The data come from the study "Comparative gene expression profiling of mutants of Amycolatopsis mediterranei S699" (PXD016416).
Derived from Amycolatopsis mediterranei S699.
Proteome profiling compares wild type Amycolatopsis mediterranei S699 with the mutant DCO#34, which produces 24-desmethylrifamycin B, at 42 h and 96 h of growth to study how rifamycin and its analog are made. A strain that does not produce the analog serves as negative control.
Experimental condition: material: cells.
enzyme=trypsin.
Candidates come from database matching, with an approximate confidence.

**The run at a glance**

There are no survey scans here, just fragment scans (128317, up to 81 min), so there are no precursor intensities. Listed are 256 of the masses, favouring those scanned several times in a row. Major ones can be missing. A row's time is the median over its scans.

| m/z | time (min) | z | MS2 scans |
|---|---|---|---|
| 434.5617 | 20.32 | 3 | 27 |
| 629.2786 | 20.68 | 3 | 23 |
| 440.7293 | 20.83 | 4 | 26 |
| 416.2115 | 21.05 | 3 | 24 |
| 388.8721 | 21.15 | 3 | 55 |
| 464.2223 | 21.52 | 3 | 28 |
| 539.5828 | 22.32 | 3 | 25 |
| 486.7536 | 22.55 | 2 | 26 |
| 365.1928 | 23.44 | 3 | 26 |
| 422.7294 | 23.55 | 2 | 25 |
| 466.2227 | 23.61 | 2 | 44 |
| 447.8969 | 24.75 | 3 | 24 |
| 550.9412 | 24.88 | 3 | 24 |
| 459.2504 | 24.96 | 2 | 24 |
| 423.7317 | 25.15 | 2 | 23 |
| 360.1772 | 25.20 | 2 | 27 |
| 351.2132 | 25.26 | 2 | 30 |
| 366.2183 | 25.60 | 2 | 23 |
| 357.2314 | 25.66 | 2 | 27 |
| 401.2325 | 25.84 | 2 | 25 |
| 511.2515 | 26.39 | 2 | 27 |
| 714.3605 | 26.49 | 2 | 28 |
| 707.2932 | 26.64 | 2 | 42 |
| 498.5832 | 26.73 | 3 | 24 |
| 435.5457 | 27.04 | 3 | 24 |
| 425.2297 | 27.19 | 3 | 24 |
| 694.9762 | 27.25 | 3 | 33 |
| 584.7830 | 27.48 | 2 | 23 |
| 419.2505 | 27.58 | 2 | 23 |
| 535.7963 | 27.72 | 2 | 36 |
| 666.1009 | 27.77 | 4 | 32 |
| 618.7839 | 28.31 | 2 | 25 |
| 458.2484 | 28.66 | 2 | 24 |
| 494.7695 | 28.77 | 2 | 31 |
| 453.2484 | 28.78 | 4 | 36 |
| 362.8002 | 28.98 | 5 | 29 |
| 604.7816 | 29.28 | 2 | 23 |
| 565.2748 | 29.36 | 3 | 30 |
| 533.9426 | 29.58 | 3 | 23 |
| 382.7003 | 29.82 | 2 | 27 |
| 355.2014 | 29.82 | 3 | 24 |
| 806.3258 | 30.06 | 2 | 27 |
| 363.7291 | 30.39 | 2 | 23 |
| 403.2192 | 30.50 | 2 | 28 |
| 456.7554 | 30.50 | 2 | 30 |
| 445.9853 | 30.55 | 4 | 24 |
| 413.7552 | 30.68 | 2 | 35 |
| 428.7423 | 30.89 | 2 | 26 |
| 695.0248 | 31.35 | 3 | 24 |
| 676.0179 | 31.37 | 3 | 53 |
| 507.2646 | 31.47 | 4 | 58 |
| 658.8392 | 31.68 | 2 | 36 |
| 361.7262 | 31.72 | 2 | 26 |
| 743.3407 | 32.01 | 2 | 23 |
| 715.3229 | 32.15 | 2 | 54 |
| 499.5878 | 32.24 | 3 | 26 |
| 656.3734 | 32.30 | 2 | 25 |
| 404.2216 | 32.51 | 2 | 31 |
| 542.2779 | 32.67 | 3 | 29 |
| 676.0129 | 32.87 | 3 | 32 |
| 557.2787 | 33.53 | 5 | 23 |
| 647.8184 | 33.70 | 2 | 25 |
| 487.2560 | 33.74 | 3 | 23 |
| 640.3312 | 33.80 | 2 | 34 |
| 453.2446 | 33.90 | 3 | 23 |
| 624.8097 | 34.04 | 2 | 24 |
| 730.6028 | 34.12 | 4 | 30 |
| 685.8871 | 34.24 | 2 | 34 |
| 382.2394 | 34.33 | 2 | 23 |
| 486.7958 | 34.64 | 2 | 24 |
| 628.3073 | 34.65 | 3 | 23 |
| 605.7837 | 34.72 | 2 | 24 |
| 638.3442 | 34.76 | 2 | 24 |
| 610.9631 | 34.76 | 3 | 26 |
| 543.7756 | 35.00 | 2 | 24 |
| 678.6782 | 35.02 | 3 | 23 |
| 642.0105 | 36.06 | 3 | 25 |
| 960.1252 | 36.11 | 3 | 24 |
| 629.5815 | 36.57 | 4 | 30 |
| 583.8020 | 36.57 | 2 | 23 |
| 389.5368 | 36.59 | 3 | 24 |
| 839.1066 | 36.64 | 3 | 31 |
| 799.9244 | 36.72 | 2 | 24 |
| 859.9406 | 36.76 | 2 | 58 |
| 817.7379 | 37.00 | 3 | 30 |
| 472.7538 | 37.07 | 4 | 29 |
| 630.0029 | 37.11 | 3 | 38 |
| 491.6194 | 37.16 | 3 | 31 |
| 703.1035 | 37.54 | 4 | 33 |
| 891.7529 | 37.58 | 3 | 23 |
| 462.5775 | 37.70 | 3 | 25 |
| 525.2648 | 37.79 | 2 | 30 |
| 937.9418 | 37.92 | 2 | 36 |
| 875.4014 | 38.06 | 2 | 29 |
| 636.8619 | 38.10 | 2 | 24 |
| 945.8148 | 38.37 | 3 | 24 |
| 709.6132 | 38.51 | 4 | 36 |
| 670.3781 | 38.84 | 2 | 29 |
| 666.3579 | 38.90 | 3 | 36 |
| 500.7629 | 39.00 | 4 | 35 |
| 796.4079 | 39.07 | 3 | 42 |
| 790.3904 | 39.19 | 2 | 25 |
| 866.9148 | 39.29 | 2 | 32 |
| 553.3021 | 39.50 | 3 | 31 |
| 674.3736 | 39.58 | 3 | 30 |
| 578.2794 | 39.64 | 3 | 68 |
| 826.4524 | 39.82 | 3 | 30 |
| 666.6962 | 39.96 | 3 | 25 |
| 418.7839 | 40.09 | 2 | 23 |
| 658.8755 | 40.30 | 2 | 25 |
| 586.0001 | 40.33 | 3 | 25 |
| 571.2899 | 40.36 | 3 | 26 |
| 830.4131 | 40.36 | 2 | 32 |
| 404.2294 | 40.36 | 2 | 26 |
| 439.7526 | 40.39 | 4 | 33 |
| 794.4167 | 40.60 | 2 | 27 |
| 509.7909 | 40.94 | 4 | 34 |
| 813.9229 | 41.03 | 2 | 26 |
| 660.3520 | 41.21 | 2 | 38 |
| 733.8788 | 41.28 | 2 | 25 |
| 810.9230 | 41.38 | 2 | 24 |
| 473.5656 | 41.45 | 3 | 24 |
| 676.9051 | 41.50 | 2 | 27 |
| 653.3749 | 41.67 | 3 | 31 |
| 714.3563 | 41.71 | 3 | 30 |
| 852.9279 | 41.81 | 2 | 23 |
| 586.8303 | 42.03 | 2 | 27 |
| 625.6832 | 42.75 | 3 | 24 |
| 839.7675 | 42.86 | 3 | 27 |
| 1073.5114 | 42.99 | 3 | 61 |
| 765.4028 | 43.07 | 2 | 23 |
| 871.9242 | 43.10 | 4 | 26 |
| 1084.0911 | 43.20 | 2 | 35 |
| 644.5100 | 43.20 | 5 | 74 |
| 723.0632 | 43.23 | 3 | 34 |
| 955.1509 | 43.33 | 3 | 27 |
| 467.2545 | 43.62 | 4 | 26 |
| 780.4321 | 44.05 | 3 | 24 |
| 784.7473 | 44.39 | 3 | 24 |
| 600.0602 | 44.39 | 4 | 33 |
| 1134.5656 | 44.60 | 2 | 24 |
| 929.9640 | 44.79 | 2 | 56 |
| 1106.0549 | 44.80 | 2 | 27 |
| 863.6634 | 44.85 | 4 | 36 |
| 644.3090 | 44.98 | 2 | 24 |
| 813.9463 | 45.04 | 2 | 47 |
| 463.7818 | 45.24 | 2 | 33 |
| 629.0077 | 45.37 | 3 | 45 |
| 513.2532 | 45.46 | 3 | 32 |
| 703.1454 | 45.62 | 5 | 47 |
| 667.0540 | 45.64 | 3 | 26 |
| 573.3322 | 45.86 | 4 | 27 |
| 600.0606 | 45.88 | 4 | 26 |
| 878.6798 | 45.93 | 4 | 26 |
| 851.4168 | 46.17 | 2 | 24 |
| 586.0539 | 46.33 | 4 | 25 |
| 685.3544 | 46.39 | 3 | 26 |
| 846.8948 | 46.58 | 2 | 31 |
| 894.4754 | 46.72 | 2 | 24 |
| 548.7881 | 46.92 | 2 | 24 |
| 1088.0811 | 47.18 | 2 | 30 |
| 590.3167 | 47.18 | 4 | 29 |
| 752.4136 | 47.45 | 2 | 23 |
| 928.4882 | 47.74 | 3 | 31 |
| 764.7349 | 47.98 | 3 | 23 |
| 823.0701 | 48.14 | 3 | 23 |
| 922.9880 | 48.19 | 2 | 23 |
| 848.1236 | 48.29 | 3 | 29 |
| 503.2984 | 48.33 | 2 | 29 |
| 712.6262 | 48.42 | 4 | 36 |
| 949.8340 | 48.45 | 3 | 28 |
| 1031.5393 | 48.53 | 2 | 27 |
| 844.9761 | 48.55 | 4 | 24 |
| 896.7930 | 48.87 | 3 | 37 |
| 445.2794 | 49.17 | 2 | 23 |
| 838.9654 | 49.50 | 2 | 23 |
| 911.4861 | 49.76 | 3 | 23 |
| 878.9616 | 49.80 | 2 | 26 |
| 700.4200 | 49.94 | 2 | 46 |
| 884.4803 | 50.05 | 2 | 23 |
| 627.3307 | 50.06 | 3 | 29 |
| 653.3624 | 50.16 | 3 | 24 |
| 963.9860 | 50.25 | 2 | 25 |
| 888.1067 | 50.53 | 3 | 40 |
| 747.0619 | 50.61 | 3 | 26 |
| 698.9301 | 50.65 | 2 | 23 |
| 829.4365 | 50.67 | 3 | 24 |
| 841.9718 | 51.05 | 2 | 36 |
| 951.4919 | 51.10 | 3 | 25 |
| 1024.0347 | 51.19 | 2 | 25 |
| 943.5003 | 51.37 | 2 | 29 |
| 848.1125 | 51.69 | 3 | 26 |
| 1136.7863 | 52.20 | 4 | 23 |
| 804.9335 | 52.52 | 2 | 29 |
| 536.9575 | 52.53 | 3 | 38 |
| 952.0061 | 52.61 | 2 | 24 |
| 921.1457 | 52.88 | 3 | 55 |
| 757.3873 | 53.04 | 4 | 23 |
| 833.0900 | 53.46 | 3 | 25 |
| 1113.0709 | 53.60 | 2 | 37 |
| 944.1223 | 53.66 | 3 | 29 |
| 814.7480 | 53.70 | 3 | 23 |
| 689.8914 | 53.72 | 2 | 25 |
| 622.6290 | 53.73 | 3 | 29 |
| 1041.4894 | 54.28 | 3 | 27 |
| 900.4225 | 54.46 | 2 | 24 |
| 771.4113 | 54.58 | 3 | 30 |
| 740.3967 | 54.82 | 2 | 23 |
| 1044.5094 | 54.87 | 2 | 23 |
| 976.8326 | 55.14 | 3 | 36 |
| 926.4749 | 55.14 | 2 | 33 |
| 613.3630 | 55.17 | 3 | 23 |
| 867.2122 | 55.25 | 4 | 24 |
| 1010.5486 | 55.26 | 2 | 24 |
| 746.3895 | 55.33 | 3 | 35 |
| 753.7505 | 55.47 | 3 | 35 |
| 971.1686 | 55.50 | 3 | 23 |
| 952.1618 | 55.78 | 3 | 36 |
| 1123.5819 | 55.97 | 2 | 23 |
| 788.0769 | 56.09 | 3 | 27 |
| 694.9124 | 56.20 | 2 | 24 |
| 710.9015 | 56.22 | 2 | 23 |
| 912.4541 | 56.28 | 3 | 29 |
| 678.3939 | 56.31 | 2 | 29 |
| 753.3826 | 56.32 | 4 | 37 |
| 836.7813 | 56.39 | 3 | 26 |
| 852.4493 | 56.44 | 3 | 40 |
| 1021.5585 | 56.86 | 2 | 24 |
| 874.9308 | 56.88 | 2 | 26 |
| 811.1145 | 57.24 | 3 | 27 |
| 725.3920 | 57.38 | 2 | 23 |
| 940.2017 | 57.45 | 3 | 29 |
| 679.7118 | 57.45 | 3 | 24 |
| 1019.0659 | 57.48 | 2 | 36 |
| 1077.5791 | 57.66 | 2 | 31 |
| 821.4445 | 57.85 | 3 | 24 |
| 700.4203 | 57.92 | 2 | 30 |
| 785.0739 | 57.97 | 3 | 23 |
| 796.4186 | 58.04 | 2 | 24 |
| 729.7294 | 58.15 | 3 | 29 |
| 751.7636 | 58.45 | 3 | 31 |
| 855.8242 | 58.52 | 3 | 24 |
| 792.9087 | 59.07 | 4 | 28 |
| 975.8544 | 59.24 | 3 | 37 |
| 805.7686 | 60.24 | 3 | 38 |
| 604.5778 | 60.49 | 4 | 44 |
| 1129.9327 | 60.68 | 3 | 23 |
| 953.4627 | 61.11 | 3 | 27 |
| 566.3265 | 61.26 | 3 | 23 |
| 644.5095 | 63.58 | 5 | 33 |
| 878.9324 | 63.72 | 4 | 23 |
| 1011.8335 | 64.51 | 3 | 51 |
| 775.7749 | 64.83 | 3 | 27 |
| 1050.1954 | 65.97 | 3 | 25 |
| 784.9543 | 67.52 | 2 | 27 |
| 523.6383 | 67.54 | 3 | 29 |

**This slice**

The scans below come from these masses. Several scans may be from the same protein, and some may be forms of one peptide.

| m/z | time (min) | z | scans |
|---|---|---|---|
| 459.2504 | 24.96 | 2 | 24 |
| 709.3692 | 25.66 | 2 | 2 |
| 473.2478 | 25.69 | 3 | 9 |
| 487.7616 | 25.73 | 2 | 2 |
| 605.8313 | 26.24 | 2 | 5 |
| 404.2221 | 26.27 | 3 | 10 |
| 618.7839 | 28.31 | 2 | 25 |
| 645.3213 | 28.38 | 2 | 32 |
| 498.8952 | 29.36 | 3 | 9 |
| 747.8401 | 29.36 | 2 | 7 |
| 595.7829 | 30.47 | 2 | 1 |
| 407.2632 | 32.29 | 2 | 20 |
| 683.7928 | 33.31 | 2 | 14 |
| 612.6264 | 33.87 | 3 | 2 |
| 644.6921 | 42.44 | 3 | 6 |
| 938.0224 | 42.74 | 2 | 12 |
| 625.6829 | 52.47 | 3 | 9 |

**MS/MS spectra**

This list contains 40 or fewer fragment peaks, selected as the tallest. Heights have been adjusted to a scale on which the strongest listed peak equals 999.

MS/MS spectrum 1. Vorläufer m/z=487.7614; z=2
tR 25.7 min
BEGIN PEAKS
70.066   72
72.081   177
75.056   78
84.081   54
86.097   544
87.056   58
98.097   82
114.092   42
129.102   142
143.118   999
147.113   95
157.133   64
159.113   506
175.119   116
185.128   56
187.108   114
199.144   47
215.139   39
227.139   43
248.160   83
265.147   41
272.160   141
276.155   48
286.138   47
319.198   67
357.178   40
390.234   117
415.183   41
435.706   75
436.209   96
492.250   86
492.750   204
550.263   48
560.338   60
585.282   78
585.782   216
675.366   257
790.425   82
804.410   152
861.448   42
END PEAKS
Leading candidate: [+57.0215]-IEDAVAATK (confidence 0.75)
From: Chaperonin GroEL (groEL, A0A9R0U687), if the peptide is right
Marked peaks: [(143.118, "a(1)"), (86.097, "L/I immonium"), (675.366, "y(7)"), (72.081, "V immonium"), (804.410, "y(8)"), (129.102, "y(1)-H2O"), (272.160, "a(2)"), (390.234, "y(4)"), (187.108, "y(4)-NH3(2+)"), (147.113, "y(1)"), (248.160, "y(2)"), (585.282, "b(5)"), (319.198, "y(3)"), (560.338, "y(6)"), (84.081, "K-NH3 immonium"), (286.138, "internal DAV"), (415.183, "b(3)"), (357.178, "internal DAVA")]

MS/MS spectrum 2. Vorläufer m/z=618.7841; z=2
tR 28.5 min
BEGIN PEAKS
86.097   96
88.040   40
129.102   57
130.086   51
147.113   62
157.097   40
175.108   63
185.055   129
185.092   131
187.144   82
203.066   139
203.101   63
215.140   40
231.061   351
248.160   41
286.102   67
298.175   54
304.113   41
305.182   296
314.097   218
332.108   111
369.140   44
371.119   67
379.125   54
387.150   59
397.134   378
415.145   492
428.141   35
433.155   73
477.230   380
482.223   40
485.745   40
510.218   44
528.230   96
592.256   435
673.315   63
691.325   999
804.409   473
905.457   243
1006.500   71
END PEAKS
Leading candidate: DDTTIVDGDGTK (confidence 0.99)
From: Chaperonin GroEL (groEL, A0A9R0U687)
Marked peaks: [(691.325, "y(7)"), (415.145, "b(4)-H2O"), (804.409, "y(8)"), (592.256, "y(6)"), (477.230, "y(5)"), (231.061, "b(2)"), (305.182, "y(3)"), (905.457, "y(9)"), (314.097, "b(3)-H2O"), (203.066, "a(2)"), (185.092, "internal TT-H2O"), (332.108, "b(3)"), (528.230, "b(5)-H2O"), (86.097, "L/I immonium"), (187.144, "internal TI-CO"), (433.155, "b(4)"), (1006.500, "y(10)"), (175.108, "internal TT-CO"), (203.101, "internal TT"), (673.315, "y(7)-H2O"), (147.113, "y(1)"), (387.150, "internal VDGD"), (129.102, "y(1)-H2O"), (130.086, "y(1)-NH3"), (248.160, "y(2)"), (304.113, "a(3)"), (215.140, "internal TI"), (88.040, "a(1)")]

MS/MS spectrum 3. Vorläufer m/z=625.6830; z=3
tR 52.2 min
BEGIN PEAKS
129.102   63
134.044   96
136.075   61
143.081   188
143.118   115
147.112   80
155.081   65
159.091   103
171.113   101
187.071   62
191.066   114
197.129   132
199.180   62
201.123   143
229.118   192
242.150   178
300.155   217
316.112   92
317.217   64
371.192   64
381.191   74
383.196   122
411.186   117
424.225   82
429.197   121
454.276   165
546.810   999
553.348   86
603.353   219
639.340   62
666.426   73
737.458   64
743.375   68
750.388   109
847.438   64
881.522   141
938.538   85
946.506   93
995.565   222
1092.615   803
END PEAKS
Leading candidate: AAVEEGILPGGGSALVHAVK (confidence 0.99)
From: Chaperonin GroEL (groEL, A0A9R0U687)
Marked peaks: [(546.810, "y(12)(2+)"), (1092.615, "y(12)"), (995.565, "y(11)"), (603.353, "y(13)(2+)"), (300.155, "internal AVE"), (229.118, "internal VE"), (143.081, "b(2)"), (242.150, "b(3)"), (454.276, "y(4)"), (201.123, "internal VE-CO"), (881.522, "y(9)"), (429.197, "internal AVEE"), (143.118, "internal AV-CO"), (171.113, "internal AV"), (316.112, "internal EEG"), (553.348, "y(5)"), (938.538, "y(10)"), (147.112, "y(1)"), (666.426, "y(6)"), (155.081, "internal PG"), (317.217, "y(3)"), (737.458, "y(7)"), (371.192, "b(4)"), (129.102, "y(1)-H2O"), (187.071, "internal EG")]

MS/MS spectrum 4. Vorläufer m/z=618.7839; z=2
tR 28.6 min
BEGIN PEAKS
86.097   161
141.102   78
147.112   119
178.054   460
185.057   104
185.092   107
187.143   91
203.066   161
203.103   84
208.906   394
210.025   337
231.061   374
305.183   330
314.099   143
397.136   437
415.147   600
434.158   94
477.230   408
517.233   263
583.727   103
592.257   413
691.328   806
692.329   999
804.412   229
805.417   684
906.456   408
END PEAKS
The same precursor as scan 2 and at about the same time. The peaks in common include scan 2's b(2), y(1), y(3), y(5), y(6), y(7) and y(8).
Leading candidate: DDTTIVDGDGTK (confidence 0.99)
From: Chaperonin GroEL (groEL, A0A9R0U687)
Marked peaks: [(691.328, "y(7)"), (415.147, "b(4)-H2O"), (592.257, "y(6)"), (477.230, "y(5)"), (231.061, "b(2)"), (305.183, "y(3)"), (804.412, "y(8)"), (86.097, "L/I immonium"), (203.066, "a(2)"), (314.099, "b(3)-H2O"), (147.112, "y(1)"), (185.092, "internal TT-H2O"), (203.103, "internal TT")]

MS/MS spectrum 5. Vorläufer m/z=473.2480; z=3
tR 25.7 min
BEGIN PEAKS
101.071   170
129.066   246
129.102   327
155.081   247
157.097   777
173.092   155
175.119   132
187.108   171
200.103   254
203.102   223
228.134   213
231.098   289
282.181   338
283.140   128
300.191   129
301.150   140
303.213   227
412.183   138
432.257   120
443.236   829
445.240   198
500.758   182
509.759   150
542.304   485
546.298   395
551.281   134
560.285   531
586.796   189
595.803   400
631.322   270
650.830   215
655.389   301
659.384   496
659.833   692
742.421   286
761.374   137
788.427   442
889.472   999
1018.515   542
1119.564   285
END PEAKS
Leading candidate: VGAATETELNERK (confidence 0.99)
From: Chaperonin GroEL (groEL, A0A9R0U687)
Marked peaks: [(889.472, "y(7)"), (157.097, "b(2)"), (659.833, "y(12)(2+)"), (1018.515, "y(8)"), (560.285, "y(9)(2+)"), (659.384, "y(5)"), (788.427, "y(6)"), (595.803, "y(10)(2+)"), (546.298, "y(4)"), (129.102, "a(2)"), (231.098, "internal TE"), (1119.564, "y(9)"), (631.322, "y(11)(2+)"), (200.103, "internal GAA"), (155.081, "internal AT-H2O"), (129.066, "internal GA"), (303.213, "y(2)"), (203.102, "internal TE-CO"), (650.830, "y(12)-H2O(2+)"), (228.134, "b(3)"), (445.240, "y(7)(2+)"), (586.796, "y(10)-H2O(2+)"), (500.758, "y(8)-H2O(2+)"), (101.071, "internal GA-CO"), (173.092, "internal AT"), (509.759, "y(8)(2+)"), (301.150, "internal GAAT"), (551.281, "y(9)-H2O(2+)"), (432.257, "y(3)")]

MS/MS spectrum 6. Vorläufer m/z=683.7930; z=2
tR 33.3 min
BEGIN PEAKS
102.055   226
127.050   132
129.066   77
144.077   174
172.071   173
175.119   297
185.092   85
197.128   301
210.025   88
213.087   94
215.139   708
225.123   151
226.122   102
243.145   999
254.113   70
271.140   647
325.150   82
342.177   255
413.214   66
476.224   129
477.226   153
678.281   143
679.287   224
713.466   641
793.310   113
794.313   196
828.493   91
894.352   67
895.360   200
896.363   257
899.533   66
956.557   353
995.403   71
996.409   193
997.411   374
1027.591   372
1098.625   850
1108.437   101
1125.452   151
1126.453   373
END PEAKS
Leading candidate: EIETTDSDWDR (confidence 0.99)
From: Chaperonin GroEL (groEL, A0A9R0U687)
Marked peaks: [(215.139, "a(2)"), (175.119, "y(1)"), (102.055, "a(1)"), (225.123, "b(2)-H2O"), (678.281, "y(5)"), (476.224, "y(3)"), (793.310, "y(6)"), (995.403, "y(8)"), (894.352, "y(7)")]

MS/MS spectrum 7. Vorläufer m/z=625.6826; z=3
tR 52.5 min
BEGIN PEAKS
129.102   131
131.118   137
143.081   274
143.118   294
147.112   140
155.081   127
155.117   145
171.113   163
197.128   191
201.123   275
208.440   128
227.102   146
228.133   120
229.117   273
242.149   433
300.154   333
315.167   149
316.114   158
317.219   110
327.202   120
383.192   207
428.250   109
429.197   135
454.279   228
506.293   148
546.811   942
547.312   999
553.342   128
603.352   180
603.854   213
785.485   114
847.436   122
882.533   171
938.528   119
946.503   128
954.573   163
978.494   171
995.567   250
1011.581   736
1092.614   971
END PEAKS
Same precursor as scan 3 and at about the same time. The peaks in common include scan 3's y(3), y(4), y(5), y(10), y(11), y(12), y(12)(2+) and y(13)(2+).
Leading candidate: AAVEEGILPGGGSALVHAVK (confidence 0.99)
From: Chaperonin GroEL (groEL, A0A9R0U687)
Marked peaks: [(547.312, "y(12)(2+) iso1"), (1092.614, "y(12)"), (546.811, "y(12)(2+)"), (242.149, "b(3)"), (300.154, "internal AVE"), (143.081, "b(2)"), (995.567, "y(11)"), (454.279, "y(4)"), (603.854, "y(13)(2+) iso1"), (603.352, "y(13)(2+)"), (316.114, "internal EEG"), (147.112, "y(1)"), (429.197, "internal AVEE"), (129.102, "y(1)-H2O"), (553.342, "y(5)"), (938.528, "y(10)"), (317.219, "y(3)")]

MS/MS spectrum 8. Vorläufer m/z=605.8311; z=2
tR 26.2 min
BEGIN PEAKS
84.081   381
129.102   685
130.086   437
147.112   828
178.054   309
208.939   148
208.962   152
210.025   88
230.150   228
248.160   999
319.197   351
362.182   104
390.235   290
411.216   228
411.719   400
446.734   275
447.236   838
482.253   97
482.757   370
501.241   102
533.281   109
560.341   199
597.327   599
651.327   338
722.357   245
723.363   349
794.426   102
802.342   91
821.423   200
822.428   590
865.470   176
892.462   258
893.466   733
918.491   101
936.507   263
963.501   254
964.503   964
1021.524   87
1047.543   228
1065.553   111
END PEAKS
Leading candidate: HRIEDAVAATK (confidence 0.99)
From: Chaperonin GroEL (groEL, A0A9R0U687)
Marked peaks: [(248.160, "y(2)"), (147.112, "y(1)"), (129.102, "y(1)-H2O"), (130.086, "y(1)-NH3"), (84.081, "K-NH3 immonium"), (319.197, "y(3)"), (390.235, "y(4)"), (446.734, "b(8)(2+)"), (892.462, "b(8)"), (963.501, "b(9)"), (722.357, "b(6)"), (411.216, "b(7)(2+)"), (230.150, "y(2)-H2O"), (821.423, "b(7)"), (560.341, "y(6)"), (482.253, "b(9)(2+)")]

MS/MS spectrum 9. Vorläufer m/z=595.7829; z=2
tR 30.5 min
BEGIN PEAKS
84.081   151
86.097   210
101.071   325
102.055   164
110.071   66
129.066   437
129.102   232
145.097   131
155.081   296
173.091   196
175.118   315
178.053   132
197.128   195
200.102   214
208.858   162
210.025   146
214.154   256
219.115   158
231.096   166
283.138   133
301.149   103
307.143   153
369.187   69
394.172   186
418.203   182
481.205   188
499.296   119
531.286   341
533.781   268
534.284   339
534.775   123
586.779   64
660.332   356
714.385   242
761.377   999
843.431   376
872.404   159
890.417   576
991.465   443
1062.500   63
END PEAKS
Leading candidate: GAATETELNER (confidence 0.90)
From: Chaperonin GroEL (groEL, A0A9R0U687)
Marked peaks: [(761.377, "y(6)"), (890.417, "y(7)"), (991.465, "y(8)"), (129.066, "b(2)"), (660.332, "y(5)"), (531.286, "y(4)"), (101.071, "a(2)"), (175.118, "y(1)"), (155.081, "internal AT-H2O"), (200.102, "b(3)"), (86.097, "L/I immonium"), (173.091, "internal AT"), (418.203, "y(3)"), (231.096, "internal TE"), (102.055, "E immonium"), (872.404, "y(7)-H2O"), (283.138, "b(4)-H2O"), (145.097, "internal AT-CO"), (301.149, "b(4)"), (586.779, "prec-H2O(2+)"), (1062.500, "y(9)")]

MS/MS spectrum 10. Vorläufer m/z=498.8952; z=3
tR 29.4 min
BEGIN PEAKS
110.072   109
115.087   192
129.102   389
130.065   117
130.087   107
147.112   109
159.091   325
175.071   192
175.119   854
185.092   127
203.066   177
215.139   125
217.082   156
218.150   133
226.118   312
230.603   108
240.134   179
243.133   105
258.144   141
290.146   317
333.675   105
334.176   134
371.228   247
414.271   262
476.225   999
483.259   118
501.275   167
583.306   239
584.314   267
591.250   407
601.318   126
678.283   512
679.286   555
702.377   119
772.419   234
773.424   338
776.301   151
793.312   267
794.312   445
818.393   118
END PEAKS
Against scan 6, the neutral mass is about 128.09 Da heavier. Shared peaks include that scan's y(1), y(3), y(5) and y(6).
Leading candidate: KEIETTDSDWDR (confidence 0.99)
From: Chaperonin GroEL (groEL, A0A9R0U687)
Marked peaks: [(476.225, "y(3)"), (175.119, "y(1)"), (678.283, "y(5)"), (591.250, "y(4)"), (159.091, "W immonium"), (290.146, "y(2)"), (793.312, "y(6)"), (371.228, "b(3)"), (583.306, "b(5)-H2O"), (175.071, "internal DS-CO"), (240.134, "b(2)-H2O"), (203.066, "internal DS"), (217.082, "internal TD"), (258.144, "b(2)"), (601.318, "b(5)"), (215.139, "internal EI-CO"), (243.133, "internal EI")]

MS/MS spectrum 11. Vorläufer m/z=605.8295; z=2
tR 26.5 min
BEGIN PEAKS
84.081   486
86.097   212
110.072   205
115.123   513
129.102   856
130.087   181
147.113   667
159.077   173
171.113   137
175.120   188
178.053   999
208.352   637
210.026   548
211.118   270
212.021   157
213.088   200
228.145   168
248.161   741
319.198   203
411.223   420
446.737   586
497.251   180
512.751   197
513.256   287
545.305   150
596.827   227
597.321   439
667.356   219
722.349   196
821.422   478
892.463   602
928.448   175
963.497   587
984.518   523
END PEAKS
The same precursor as scan 8 and at about the same time. Recurring here: that scan's b(7), b(7)(2+), b(8), b(8)(2+), b(9), y(1), y(2) and y(3).
Leading candidate: HRIEDAVAATK (confidence 0.99)
From: Chaperonin GroEL (groEL, A0A9R0U687)
Marked peaks: [(129.102, "y(1)-H2O"), (248.161, "y(2)"), (147.113, "y(1)"), (892.463, "b(8)"), (963.497, "b(9)"), (446.737, "b(8)(2+)"), (84.081, "K-NH3 immonium"), (821.422, "b(7)"), (597.321, "prec-NH3(2+)"), (411.223, "b(7)(2+)"), (596.827, "prec-H2O(2+)"), (86.097, "L/I immonium"), (110.072, "H immonium"), (319.198, "y(3)"), (722.349, "b(6)"), (130.087, "y(1)-NH3"), (171.113, "internal AV")]

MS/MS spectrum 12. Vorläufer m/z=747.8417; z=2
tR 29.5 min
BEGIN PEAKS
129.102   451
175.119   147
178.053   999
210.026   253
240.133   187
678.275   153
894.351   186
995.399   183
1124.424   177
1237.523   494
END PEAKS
Against scan 6, this peptide measures about 128.10 Da heavier. The peaks in common include scan 6's y(1), y(5), y(7) and y(8).
Leading candidate: KEIETTDSDWDR (confidence 0.90)
From: Chaperonin GroEL (groEL, A0A9R0U687)
Marked peaks: [(1237.523, "y(10)"), (240.133, "b(2)-H2O"), (894.351, "y(7)"), (995.399, "y(8)"), (678.275, "y(5)"), (175.119, "y(1)")]

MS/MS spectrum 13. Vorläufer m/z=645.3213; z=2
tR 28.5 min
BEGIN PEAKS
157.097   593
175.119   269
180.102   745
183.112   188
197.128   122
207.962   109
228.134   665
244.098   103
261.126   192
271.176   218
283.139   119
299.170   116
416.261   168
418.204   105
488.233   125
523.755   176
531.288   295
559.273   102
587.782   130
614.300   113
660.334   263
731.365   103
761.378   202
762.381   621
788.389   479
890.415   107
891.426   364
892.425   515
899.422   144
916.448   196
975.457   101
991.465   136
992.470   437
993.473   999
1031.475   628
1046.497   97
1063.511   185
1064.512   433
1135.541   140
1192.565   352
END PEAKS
Relative to scan 9, this peptide measures about 99.08 Da heavier. The peaks in common include that scan's y(1), y(3), y(4), y(5), y(6), y(7) and y(8).
Leading candidate: VGAATETELNER (confidence 0.99)
From: Chaperonin GroEL (groEL, A0A9R0U687)
Marked peaks: [(228.134, "b(3)"), (157.097, "b(2)"), (531.288, "y(4)"), (175.119, "y(1)"), (660.334, "y(5)"), (271.176, "a(4)"), (761.378, "y(6)"), (991.465, "y(8)"), (299.170, "b(4)"), (890.415, "y(7)"), (418.204, "y(3)")]

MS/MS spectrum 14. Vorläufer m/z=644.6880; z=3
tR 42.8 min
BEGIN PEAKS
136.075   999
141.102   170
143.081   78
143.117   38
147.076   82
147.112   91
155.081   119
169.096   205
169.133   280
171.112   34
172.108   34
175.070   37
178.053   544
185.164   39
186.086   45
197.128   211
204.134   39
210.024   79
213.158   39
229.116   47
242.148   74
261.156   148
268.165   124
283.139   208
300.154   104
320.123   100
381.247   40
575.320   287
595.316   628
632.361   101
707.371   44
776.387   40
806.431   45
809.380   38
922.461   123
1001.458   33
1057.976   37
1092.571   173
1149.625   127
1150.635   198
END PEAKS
Leading candidate: AAVEEGILPGGGSALVH[+57.0215]AVK (confidence 0.35)
From: Chaperonin GroEL (groEL, A0A9R0U687), if the peptide is right
Marked peaks: [(575.320, "y(12)(2+)"), (1149.625, "y(12)"), (147.112, "y(1)"), (143.081, "b(2)"), (242.148, "b(3)")]

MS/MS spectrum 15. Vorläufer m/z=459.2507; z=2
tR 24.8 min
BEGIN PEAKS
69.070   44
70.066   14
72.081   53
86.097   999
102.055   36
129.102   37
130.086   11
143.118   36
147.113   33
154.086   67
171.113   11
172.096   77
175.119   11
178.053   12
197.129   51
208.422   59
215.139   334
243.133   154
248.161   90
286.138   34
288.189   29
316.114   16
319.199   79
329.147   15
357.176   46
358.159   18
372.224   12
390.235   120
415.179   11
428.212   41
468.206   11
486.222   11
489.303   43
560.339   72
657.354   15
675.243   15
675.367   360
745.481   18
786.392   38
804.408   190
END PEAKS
Compared with scan 11, the neutral mass is about 293.16 Da lighter. The peaks in common include scan 11's y(1), y(2) and y(3).
Leading candidate: IEDAVAATK (confidence 0.99)
From: Chaperonin GroEL (groEL, A0A9R0U687)
Marked peaks: [(86.097, "L/I immonium"), (675.367, "y(7)"), (215.139, "a(2)"), (804.408, "y(8)"), (243.133, "b(2)"), (390.235, "y(4)"), (248.161, "y(2)"), (319.199, "y(3)"), (560.339, "y(6)"), (72.081, "V immonium"), (357.176, "internal DAVA"), (489.303, "y(5)"), (786.392, "y(8)-H2O"), (129.102, "y(1)-H2O"), (102.055, "E immonium"), (143.118, "internal AV-CO"), (286.138, "internal DAV"), (147.113, "y(1)"), (358.159, "b(3)"), (316.114, "internal EDA"), (657.354, "y(7)-H2O"), (372.224, "y(4)-H2O"), (415.179, "internal EDAV"), (130.086, "y(1)-NH3"), (171.113, "internal AV")]

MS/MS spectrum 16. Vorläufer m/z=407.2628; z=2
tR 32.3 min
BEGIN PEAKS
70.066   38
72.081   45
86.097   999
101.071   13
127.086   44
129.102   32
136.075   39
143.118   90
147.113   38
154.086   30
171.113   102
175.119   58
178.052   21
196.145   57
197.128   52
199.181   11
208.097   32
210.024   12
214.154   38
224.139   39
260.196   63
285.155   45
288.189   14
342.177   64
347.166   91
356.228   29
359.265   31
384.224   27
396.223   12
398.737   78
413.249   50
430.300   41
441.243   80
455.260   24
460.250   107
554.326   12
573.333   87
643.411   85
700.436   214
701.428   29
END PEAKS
Leading candidate: LGGGVAVIK (confidence 0.99)
From: Chaperonin GroEL (groEL, A0A9R0U687)
Marked peaks: [(86.097, "L/I immonium"), (700.436, "y(8)"), (171.113, "b(2)"), (143.118, "a(2)"), (643.411, "y(7)"), (260.196, "y(2)"), (285.155, "b(4)"), (72.081, "V immonium"), (430.300, "y(4)"), (147.113, "y(1)"), (129.102, "y(1)-H2O"), (359.265, "y(3)"), (356.228, "a(5)"), (384.224, "b(5)"), (455.260, "b(6)"), (554.326, "b(7)")]

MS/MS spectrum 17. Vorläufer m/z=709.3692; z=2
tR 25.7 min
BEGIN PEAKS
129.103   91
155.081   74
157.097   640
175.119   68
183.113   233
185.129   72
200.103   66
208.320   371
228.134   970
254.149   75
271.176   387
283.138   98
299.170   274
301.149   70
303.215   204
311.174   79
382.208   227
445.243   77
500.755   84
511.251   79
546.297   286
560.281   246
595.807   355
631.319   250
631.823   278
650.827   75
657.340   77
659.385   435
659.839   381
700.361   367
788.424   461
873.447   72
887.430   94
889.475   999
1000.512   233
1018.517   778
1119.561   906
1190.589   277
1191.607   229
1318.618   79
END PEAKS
The same neutral mass as scan 5, in a different charge state and at about the same time. Recurring here: that scan's y(7), y(7)(2+), y(8), y(9), y(9)(2+), y(10)(2+), y(11)(2+) and y(12)(2+).
Leading candidate: VGAATETELNERK (confidence 0.99)
From: Chaperonin GroEL (groEL, A0A9R0U687)
Marked peaks: [(889.475, "y(7)"), (228.134, "b(3)"), (1119.561, "y(9)"), (1018.517, "y(8)"), (157.097, "b(2)"), (788.424, "y(6)"), (659.385, "y(5)"), (271.176, "a(4)"), (659.839, "y(12)(2+)"), (700.361, "prec-H2O(2+)"), (595.807, "y(10)(2+)"), (546.297, "y(4)"), (631.823, "y(11)(2+) iso1"), (1190.589, "y(10)"), (299.170, "b(4)"), (631.319, "y(11)(2+)"), (560.281, "y(9)(2+)"), (1000.512, "y(8)-H2O"), (382.208, "b(5)-H2O"), (303.215, "y(2)"), (129.103, "a(2)"), (500.755, "y(8)-H2O(2+)"), (511.251, "b(6)-H2O"), (445.243, "y(7)(2+)"), (650.827, "y(12)-H2O(2+)"), (301.149, "internal GAAT"), (200.103, "internal GAA")]

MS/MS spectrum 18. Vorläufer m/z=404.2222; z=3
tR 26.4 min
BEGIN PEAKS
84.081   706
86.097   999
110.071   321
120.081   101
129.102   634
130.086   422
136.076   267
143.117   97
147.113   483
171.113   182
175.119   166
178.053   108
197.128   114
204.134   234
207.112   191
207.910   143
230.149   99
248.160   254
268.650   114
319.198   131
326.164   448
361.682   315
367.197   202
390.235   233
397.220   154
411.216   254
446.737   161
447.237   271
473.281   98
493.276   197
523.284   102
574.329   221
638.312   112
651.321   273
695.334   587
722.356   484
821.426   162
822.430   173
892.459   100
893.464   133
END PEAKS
The same neutral mass as scan 11, in a different charge state and at about the same time. The peaks in common include scan 11's b(6), b(7), b(7)(2+), b(8), b(8)(2+), y(1), y(2) and y(3).
Leading candidate: HRIEDAVAATK (confidence 0.99)
From: Chaperonin GroEL (groEL, A0A9R0U687)
Marked peaks: [(86.097, "L/I immonium"), (84.081, "K-NH3 immonium"), (129.102, "y(1)-H2O"), (722.356, "b(6)"), (147.113, "y(1)"), (326.164, "b(5)(2+)"), (130.086, "y(1)-NH3"), (110.071, "H immonium"), (361.682, "b(6)(2+)"), (651.321, "b(5)"), (248.160, "y(2)"), (411.216, "b(7)(2+)"), (390.235, "y(4)"), (171.113, "internal AV"), (821.426, "b(7)"), (446.737, "b(8)(2+)"), (319.198, "y(3)"), (268.650, "b(4)(2+)"), (892.459, "b(8)"), (230.149, "y(2)-H2O"), (143.117, "internal AV-CO")]

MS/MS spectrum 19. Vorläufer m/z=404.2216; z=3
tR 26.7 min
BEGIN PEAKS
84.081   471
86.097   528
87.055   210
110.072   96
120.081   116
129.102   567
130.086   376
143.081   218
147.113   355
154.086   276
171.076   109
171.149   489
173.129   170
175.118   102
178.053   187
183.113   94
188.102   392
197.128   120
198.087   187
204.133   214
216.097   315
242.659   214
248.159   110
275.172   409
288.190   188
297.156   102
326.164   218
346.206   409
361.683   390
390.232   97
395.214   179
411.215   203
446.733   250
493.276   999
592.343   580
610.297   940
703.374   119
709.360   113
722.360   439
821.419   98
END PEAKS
The same neutral mass as scan 11, in a different charge state and at about the same time. Recurring here: scan 11's b(6), b(7), b(7)(2+), b(8)(2+), y(1) and y(2).
Leading candidate: HRIEDAVAATK (confidence 0.99)
From: Chaperonin GroEL (groEL, A0A9R0U687)
Marked peaks: [(129.102, "y(1)-H2O"), (86.097, "L/I immonium"), (84.081, "K-NH3 immonium"), (722.360, "b(6)"), (361.683, "b(6)(2+)"), (130.086, "y(1)-NH3"), (147.113, "y(1)"), (446.733, "b(8)(2+)"), (326.164, "b(5)(2+)"), (204.133, "b(3)(2+)"), (411.215, "b(7)(2+)"), (248.159, "y(2)"), (821.419, "b(7)"), (390.232, "y(4)"), (110.072, "H immonium")]
Further peaks fit a co-eluting peptide: NTVFAAGK, charge 2, m/z 404.22; its peaks: b(2) 216.097, y(3) 275.172, y(4) 346.206, y(5) 493.276, y(6) 592.343

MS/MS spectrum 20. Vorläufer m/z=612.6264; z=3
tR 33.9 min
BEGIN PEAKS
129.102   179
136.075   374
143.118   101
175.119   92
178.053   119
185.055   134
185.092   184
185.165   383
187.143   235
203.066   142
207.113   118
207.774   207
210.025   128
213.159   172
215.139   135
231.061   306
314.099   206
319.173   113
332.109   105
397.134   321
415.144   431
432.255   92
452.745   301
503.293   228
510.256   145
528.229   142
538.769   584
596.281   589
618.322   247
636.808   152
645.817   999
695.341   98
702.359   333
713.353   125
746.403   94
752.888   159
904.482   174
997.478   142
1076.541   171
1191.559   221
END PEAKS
Relative to scan 2, the neutral mass is about 599.30 Da heavier. Shared peaks include scan 2's b(2) and b(3). Moved by the same mass: that scan's y(3) to 904.482 (y(9) here), y(5) to 1076.541 (y(11) here), y(6) to 1191.559 (y(12) here).
Leading candidate: DDTTIVDGDGTKDAISGR (confidence 0.99)
From: Chaperonin GroEL (groEL, A0A9R0U687)
Marked peaks: [(645.817, "y(13)(2+)"), (596.281, "y(12)(2+)"), (538.769, "y(11)(2+)"), (415.144, "b(4)-H2O"), (185.165, "internal IV-CO"), (702.359, "y(14)(2+)"), (231.061, "b(2)"), (452.745, "y(9)(2+)"), (618.322, "y(6)"), (187.143, "internal TI-CO"), (503.293, "y(5)"), (1191.559, "y(12)"), (314.099, "b(3)-H2O"), (904.482, "y(9)"), (213.159, "internal IV"), (1076.541, "y(11)"), (752.888, "y(15)(2+)"), (636.808, "y(13)-H2O(2+)"), (510.256, "y(10)(2+)"), (203.066, "a(2)"), (528.229, "b(5)-H2O"), (215.139, "internal TI"), (319.173, "y(3)"), (332.109, "b(3)"), (432.255, "y(4)"), (175.119, "y(1)")]

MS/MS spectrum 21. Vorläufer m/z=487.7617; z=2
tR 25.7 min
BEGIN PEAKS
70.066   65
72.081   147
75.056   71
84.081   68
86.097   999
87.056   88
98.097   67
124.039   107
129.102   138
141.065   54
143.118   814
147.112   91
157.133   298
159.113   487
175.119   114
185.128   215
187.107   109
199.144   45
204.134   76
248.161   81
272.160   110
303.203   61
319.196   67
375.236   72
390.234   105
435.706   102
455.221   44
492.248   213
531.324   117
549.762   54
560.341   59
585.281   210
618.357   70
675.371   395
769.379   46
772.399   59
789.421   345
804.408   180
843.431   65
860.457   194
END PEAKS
Against scan 15, the neutral mass is about 57.02 Da heavier. Recurring here: scan 15's y(1), y(2), y(3), y(4), y(6), y(7) and y(8).
Leading candidate: [+57.0215]-IEDAVAATK (confidence 0.80); alternatively IE[+57.0215]DAVAATK (confidence 0.05)
Same sequence; the site is what is uncertain.
From: Chaperonin GroEL (groEL, A0A9R0U687)
Marked peaks (best match): [(86.097, "L/I immonium"), (143.118, "a(1)"), (675.371, "y(7)"), (585.281, "b(5)"), (804.408, "y(8)"), (72.081, "V immonium"), (129.102, "y(1)-H2O"), (272.160, "a(2)"), (187.107, "y(4)-NH3(2+)"), (390.234, "y(4)"), (147.112, "y(1)"), (248.161, "y(2)"), (84.081, "K-NH3 immonium"), (319.196, "y(3)"), (560.341, "y(6)")]

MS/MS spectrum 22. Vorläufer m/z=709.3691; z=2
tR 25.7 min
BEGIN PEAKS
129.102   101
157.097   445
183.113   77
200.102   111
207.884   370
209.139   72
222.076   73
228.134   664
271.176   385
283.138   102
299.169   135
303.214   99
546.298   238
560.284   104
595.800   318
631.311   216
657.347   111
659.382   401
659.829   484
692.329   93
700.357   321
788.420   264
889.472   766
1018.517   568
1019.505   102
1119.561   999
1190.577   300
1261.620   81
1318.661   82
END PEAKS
The same precursor as scan 17 and at about the same time. The peaks in common include that scan's y(7), y(8), y(9), y(9)(2+), y(10), y(10)(2+), y(11)(2+) and y(12)(2+).
Leading candidate: VGAATETELNERK (confidence 0.99)
From: Chaperonin GroEL (groEL, A0A9R0U687)
Marked peaks: [(1119.561, "y(9)"), (889.472, "y(7)"), (228.134, "b(3)"), (1018.517, "y(8)"), (659.829, "y(12)(2+)"), (157.097, "b(2)"), (659.382, "y(5)"), (271.176, "a(4)"), (700.357, "prec-H2O(2+)"), (595.800, "y(10)(2+)"), (1190.577, "y(10)"), (788.420, "y(6)"), (546.298, "y(4)"), (631.311, "y(11)(2+)"), (299.169, "b(4)"), (200.102, "internal GAA"), (560.284, "y(9)(2+)"), (129.102, "a(2)"), (303.214, "y(2)"), (1318.661, "y(12)"), (1261.620, "y(11)")]

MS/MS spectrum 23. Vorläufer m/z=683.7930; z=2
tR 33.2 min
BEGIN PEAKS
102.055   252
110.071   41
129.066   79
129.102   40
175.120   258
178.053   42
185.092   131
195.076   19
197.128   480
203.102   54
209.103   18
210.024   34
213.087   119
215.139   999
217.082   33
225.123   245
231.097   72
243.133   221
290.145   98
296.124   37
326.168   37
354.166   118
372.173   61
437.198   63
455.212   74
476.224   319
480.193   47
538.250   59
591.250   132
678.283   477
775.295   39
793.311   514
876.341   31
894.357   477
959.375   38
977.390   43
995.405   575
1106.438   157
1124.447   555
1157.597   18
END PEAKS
Same precursor as scan 6 and at about the same time. Shared peaks include that scan's y(1), y(3), y(5), y(6), y(7) and y(8).
Leading candidate: EIETTDSDWDR (confidence 0.99)
From: Chaperonin GroEL (groEL, A0A9R0U687)
Marked peaks: [(215.139, "a(2)"), (995.405, "y(8)"), (1124.447, "y(9)"), (793.311, "y(6)"), (678.283, "y(5)"), (894.357, "y(7)"), (476.224, "y(3)"), (175.120, "y(1)"), (102.055, "a(1)"), (225.123, "b(2)-H2O"), (243.133, "b(2)"), (1106.438, "y(9)-H2O"), (591.250, "y(4)"), (185.092, "internal TT-H2O"), (213.087, "internal ET-H2O"), (354.166, "b(3)-H2O"), (290.145, "y(2)"), (455.212, "b(4)-H2O"), (231.097, "internal ET"), (372.173, "b(3)"), (203.102, "internal TT"), (977.390, "y(8)-H2O"), (775.295, "y(6)-H2O"), (217.082, "internal TD"), (876.341, "y(7)-H2O")]

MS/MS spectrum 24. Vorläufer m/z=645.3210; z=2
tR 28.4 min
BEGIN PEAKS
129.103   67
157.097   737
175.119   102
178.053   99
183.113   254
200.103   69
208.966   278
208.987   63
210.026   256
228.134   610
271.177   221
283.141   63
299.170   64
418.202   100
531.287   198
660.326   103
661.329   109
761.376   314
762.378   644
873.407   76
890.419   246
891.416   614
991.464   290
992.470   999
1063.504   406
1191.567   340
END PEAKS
The same precursor as scan 13 and at about the same time. Recurring here: scan 13's b(4), y(1), y(3), y(4), y(5), y(6), y(7) and y(8).
Leading candidate: VGAATETELNER (confidence 0.99)
From: Chaperonin GroEL (groEL, A0A9R0U687)
Marked peaks: [(157.097, "b(2)"), (228.134, "b(3)"), (761.376, "y(6)"), (991.464, "y(8)"), (890.419, "y(7)"), (271.177, "a(4)"), (531.287, "y(4)"), (660.326, "y(5)"), (175.119, "y(1)"), (418.202, "y(3)"), (200.103, "internal GAA"), (129.103, "a(2)"), (299.170, "b(4)")]

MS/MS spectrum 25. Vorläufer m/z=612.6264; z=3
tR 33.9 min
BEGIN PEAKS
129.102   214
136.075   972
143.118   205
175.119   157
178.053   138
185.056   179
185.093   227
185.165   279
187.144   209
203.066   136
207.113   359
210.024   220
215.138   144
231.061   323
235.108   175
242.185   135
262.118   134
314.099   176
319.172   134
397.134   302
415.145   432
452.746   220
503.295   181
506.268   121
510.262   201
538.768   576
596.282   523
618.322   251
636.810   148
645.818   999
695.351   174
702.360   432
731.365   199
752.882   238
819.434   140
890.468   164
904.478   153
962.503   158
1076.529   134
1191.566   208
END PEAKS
The same precursor as scan 20 and at about the same time. Recurring here: that scan's y(10)(2+), y(11), y(11)(2+), y(12), y(12)(2+), y(13)(2+), y(14)(2+) and y(15)(2+).
Leading candidate: DDTTIVDGDGTKDAISGR (confidence 0.99)
From: Chaperonin GroEL (groEL, A0A9R0U687)
Marked peaks: [(645.818, "y(13)(2+)"), (538.768, "y(11)(2+)"), (596.282, "y(12)(2+)"), (702.360, "y(14)(2+)"), (415.145, "b(4)-H2O"), (231.061, "b(2)"), (618.322, "y(6)"), (752.882, "y(15)(2+)"), (452.746, "y(9)(2+)"), (187.144, "internal TI-CO"), (1191.566, "y(12)"), (510.262, "y(10)(2+)"), (503.295, "y(5)"), (314.099, "b(3)-H2O"), (175.119, "y(1)"), (904.478, "y(9)"), (636.810, "y(13)-H2O(2+)"), (215.138, "internal TI"), (203.066, "a(2)"), (319.172, "y(3)"), (1076.529, "y(11)")]

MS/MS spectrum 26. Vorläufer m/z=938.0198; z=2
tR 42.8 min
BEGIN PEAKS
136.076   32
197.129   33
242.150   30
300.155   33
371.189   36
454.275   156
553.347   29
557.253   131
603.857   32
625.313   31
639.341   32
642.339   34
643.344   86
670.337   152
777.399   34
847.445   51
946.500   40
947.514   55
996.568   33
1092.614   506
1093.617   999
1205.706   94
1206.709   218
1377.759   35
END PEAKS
The same neutral mass as scan 7, in a different charge state, but 10 min earlier. Shared peaks include that scan's b(3), y(4), y(5) and y(12).
Leading candidate: AAVEEGILPGGGSALVHAVK (confidence 0.90)
From: Chaperonin GroEL (groEL, A0A9R0U687)
Marked peaks: [(1092.614, "y(12)"), (454.275, "y(4)"), (670.337, "b(7)"), (557.253, "b(6)"), (1205.706, "y(13)"), (371.189, "b(4)"), (642.339, "a(7)"), (300.155, "internal AVE"), (242.150, "b(3)"), (553.347, "y(5)")]

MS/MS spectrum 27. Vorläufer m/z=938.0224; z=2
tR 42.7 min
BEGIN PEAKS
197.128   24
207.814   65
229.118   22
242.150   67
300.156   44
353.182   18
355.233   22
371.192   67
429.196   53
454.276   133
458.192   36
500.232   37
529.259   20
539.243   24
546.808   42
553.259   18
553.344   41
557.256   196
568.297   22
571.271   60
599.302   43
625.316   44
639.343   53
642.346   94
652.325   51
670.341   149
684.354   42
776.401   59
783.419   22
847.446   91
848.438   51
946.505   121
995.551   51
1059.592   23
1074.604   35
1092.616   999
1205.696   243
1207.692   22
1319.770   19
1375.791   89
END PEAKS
The same neutral mass as scan 3, in a different charge state, but 9 min earlier. Recurring here: scan 3's b(3), b(4), y(4), y(5), y(11), y(12) and y(12)(2+).
Leading candidate: AAVEEGILPGGGSALVHAVK (confidence 0.90)
From: Chaperonin GroEL (groEL, A0A9R0U687)
Marked peaks: [(1092.616, "y(12)"), (1205.696, "y(13)"), (557.256, "b(6)"), (670.341, "b(7)"), (454.276, "y(4)"), (642.346, "a(7)"), (1375.791, "y(15)"), (242.150, "b(3)"), (371.192, "b(4)"), (429.196, "internal AVEE"), (995.551, "y(11)"), (652.325, "b(7)-H2O"), (300.156, "internal AVE"), (546.808, "y(12)(2+)"), (553.344, "y(5)"), (500.232, "b(5)"), (1074.604, "y(12)-H2O"), (539.243, "b(6)-H2O"), (229.118, "internal VE"), (783.419, "b(8)"), (529.259, "a(6)"), (353.182, "b(4)-H2O")]

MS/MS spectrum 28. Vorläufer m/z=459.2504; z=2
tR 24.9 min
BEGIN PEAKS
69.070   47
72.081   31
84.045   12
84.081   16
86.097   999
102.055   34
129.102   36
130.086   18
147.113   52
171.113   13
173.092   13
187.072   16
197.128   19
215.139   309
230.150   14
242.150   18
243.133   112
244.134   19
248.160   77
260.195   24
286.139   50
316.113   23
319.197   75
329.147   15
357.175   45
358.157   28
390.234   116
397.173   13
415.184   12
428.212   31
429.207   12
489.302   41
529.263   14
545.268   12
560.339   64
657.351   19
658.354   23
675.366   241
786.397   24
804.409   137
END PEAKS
Same precursor as scan 15 and at about the same time. Recurring here: that scan's y(1), y(2), y(3), y(4), y(5), y(6), y(7) and y(8).
Leading candidate: IEDAVAATK (confidence 0.99)
From: Chaperonin GroEL (groEL, A0A9R0U687)
Marked peaks: [(86.097, "L/I immonium"), (215.139, "a(2)"), (675.366, "y(7)"), (804.409, "y(8)"), (390.234, "y(4)"), (243.133, "b(2)"), (248.160, "y(2)"), (319.197, "y(3)"), (560.339, "y(6)"), (147.113, "y(1)"), (286.139, "internal DAV"), (357.175, "internal DAVA"), (489.302, "y(5)"), (129.102, "y(1)-H2O"), (102.055, "E immonium"), (72.081, "V immonium"), (358.157, "b(3)"), (786.397, "y(8)-H2O"), (316.113, "internal EDA"), (657.351, "y(7)-H2O"), (130.086, "y(1)-NH3"), (242.150, "internal AVA"), (84.081, "K-NH3 immonium"), (187.072, "internal DA"), (230.150, "y(2)-H2O"), (171.113, "internal AV"), (173.092, "internal AT"), (84.045, "E-H2O immonium"), (415.184, "internal EDAV")]

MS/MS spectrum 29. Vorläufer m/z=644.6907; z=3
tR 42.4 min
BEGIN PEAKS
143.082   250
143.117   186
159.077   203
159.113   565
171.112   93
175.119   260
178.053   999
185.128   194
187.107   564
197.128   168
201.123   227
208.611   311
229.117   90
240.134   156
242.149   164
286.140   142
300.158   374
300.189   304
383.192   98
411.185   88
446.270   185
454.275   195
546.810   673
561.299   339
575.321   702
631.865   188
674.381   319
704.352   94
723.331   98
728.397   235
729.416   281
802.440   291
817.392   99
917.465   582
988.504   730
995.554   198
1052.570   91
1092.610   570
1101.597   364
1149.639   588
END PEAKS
Leading candidate: none found

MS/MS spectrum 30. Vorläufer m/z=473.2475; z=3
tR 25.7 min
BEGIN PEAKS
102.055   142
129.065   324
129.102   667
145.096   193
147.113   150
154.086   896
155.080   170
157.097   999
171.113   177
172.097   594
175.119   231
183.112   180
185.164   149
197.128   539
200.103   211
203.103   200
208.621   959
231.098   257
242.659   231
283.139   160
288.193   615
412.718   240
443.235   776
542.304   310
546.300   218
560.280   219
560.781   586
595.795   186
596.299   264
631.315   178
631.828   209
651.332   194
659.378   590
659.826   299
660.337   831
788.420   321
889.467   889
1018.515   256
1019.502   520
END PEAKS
Same precursor as scan 5 and at about the same time. The peaks in common include scan 5's y(5), y(6), y(7), y(8), y(9)(2+), y(10)(2+), y(11)(2+) and y(12)(2+).
Leading candidate: VGAATETELNERK (confidence 0.99)
From: Chaperonin GroEL (groEL, A0A9R0U687)
Marked peaks: [(157.097, "b(2)"), (889.467, "y(7)"), (129.102, "a(2)"), (659.378, "y(5)"), (788.420, "y(6)"), (659.826, "y(12)(2+)"), (596.299, "y(10)(2+) iso1"), (1018.515, "y(8)"), (560.280, "y(9)(2+)"), (546.300, "y(4)"), (200.103, "internal GAA"), (651.332, "y(12)-NH3(2+)"), (595.795, "y(10)(2+)"), (631.315, "y(11)(2+)"), (147.113, "y(1)"), (102.055, "E immonium")]

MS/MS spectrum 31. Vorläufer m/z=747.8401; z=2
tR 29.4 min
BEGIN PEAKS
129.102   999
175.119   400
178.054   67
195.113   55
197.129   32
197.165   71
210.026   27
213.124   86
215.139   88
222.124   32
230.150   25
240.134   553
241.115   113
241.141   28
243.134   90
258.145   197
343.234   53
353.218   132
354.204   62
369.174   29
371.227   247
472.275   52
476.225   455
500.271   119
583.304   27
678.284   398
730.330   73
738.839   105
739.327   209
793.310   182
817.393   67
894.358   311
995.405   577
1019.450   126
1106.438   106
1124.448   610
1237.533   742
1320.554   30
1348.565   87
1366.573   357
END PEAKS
Same neutral mass as scan 10, in a different charge state and at about the same time. Recurring here: scan 10's b(2), b(3), y(1), y(3), y(5) and y(6).
Leading candidate: KEIETTDSDWDR (confidence 0.99)
From: Chaperonin GroEL (groEL, A0A9R0U687)
Marked peaks: [(1237.533, "y(10)"), (1124.448, "y(9)"), (995.405, "y(8)"), (240.134, "b(2)-H2O"), (476.225, "y(3)"), (175.119, "y(1)"), (678.284, "y(5)"), (1366.573, "y(11)"), (894.358, "y(7)"), (371.227, "b(3)"), (739.327, "prec-NH3(2+)"), (258.145, "b(2)"), (793.310, "y(6)"), (353.218, "b(3)-H2O"), (1019.450, "b(9)"), (500.271, "b(4)"), (241.115, "b(2)-NH3"), (1106.438, "y(9)-H2O"), (738.839, "prec-H2O(2+)"), (243.134, "internal EI"), (215.139, "internal EI-CO"), (1348.565, "y(11)-H2O"), (817.393, "b(7)"), (354.204, "b(3)-NH3"), (343.234, "a(3)"), (472.275, "a(4)"), (1320.554, "b(11)"), (583.304, "b(5)-H2O"), (230.150, "a(2)")]

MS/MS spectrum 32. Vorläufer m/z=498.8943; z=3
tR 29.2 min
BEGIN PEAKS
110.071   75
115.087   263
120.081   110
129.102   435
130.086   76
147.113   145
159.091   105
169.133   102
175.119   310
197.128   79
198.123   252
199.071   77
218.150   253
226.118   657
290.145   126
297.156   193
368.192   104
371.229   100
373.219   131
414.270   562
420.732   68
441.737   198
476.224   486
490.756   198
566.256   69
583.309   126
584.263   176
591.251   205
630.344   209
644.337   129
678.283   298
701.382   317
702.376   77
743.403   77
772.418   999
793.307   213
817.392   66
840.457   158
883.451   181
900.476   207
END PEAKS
Same precursor as scan 10 and at about the same time. Shared peaks include that scan's b(3), y(1), y(2), y(3), y(4), y(5) and y(6).
Leading candidate: KEIETTDSDWDR (confidence 0.99)
From: Chaperonin GroEL (groEL, A0A9R0U687)
Marked peaks: [(476.224, "y(3)"), (175.119, "y(1)"), (678.283, "y(5)"), (793.307, "y(6)"), (591.251, "y(4)"), (583.309, "b(5)-H2O"), (290.145, "y(2)"), (159.091, "W immonium"), (371.229, "b(3)"), (817.392, "b(7)")]

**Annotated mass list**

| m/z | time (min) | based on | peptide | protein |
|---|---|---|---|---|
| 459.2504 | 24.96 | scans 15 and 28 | IEDAVAATK | groEL |
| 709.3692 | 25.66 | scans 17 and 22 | VGAATETELNERK | groEL |
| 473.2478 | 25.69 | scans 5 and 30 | VGAATETELNERK | groEL |
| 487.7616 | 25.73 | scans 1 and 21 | [+57.0215]-IEDAVAATK (site uncertain) | groEL |
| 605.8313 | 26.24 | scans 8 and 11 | HRIEDAVAATK | groEL |
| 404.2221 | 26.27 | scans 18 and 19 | HRIEDAVAATK | groEL |
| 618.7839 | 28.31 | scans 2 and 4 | DDTTIVDGDGTK | groEL |
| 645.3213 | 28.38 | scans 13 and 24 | VGAATETELNER | groEL |
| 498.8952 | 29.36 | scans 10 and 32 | KEIETTDSDWDR | groEL |
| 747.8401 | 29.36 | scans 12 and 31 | KEIETTDSDWDR | groEL |
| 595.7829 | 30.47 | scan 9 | GAATETELNER | groEL |
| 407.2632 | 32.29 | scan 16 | LGGGVAVIK | groEL |
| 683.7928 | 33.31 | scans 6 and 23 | EIETTDSDWDR | groEL |
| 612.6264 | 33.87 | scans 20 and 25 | DDTTIVDGDGTKDAISGR | groEL |
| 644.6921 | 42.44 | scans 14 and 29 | AAVEEGILPGGGSALVH[+57.0215]AVK (only a guess) | groEL, if the peptide is right |
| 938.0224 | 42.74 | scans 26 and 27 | AAVEEGILPGGGSALVHAVK | groEL |
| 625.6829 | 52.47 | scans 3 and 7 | AAVEEGILPGGGSALVHAVK | groEL |

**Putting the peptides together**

- Scans 2, 3, 4, 5, 6, 7, 8, 9, 10, 11, 12, 13, 15, 16, 17, 18, 19, 20, 21, 22, 23, 24, 25, 26, 27, 28, 30, 31 and 32: 11 peptides of Chaperonin GroEL (groEL, A0A9R0U687). These scans cover residues 326-343, 349-360 and 370-422 of its 537 residues. Scans 1 and 14 may belong here too.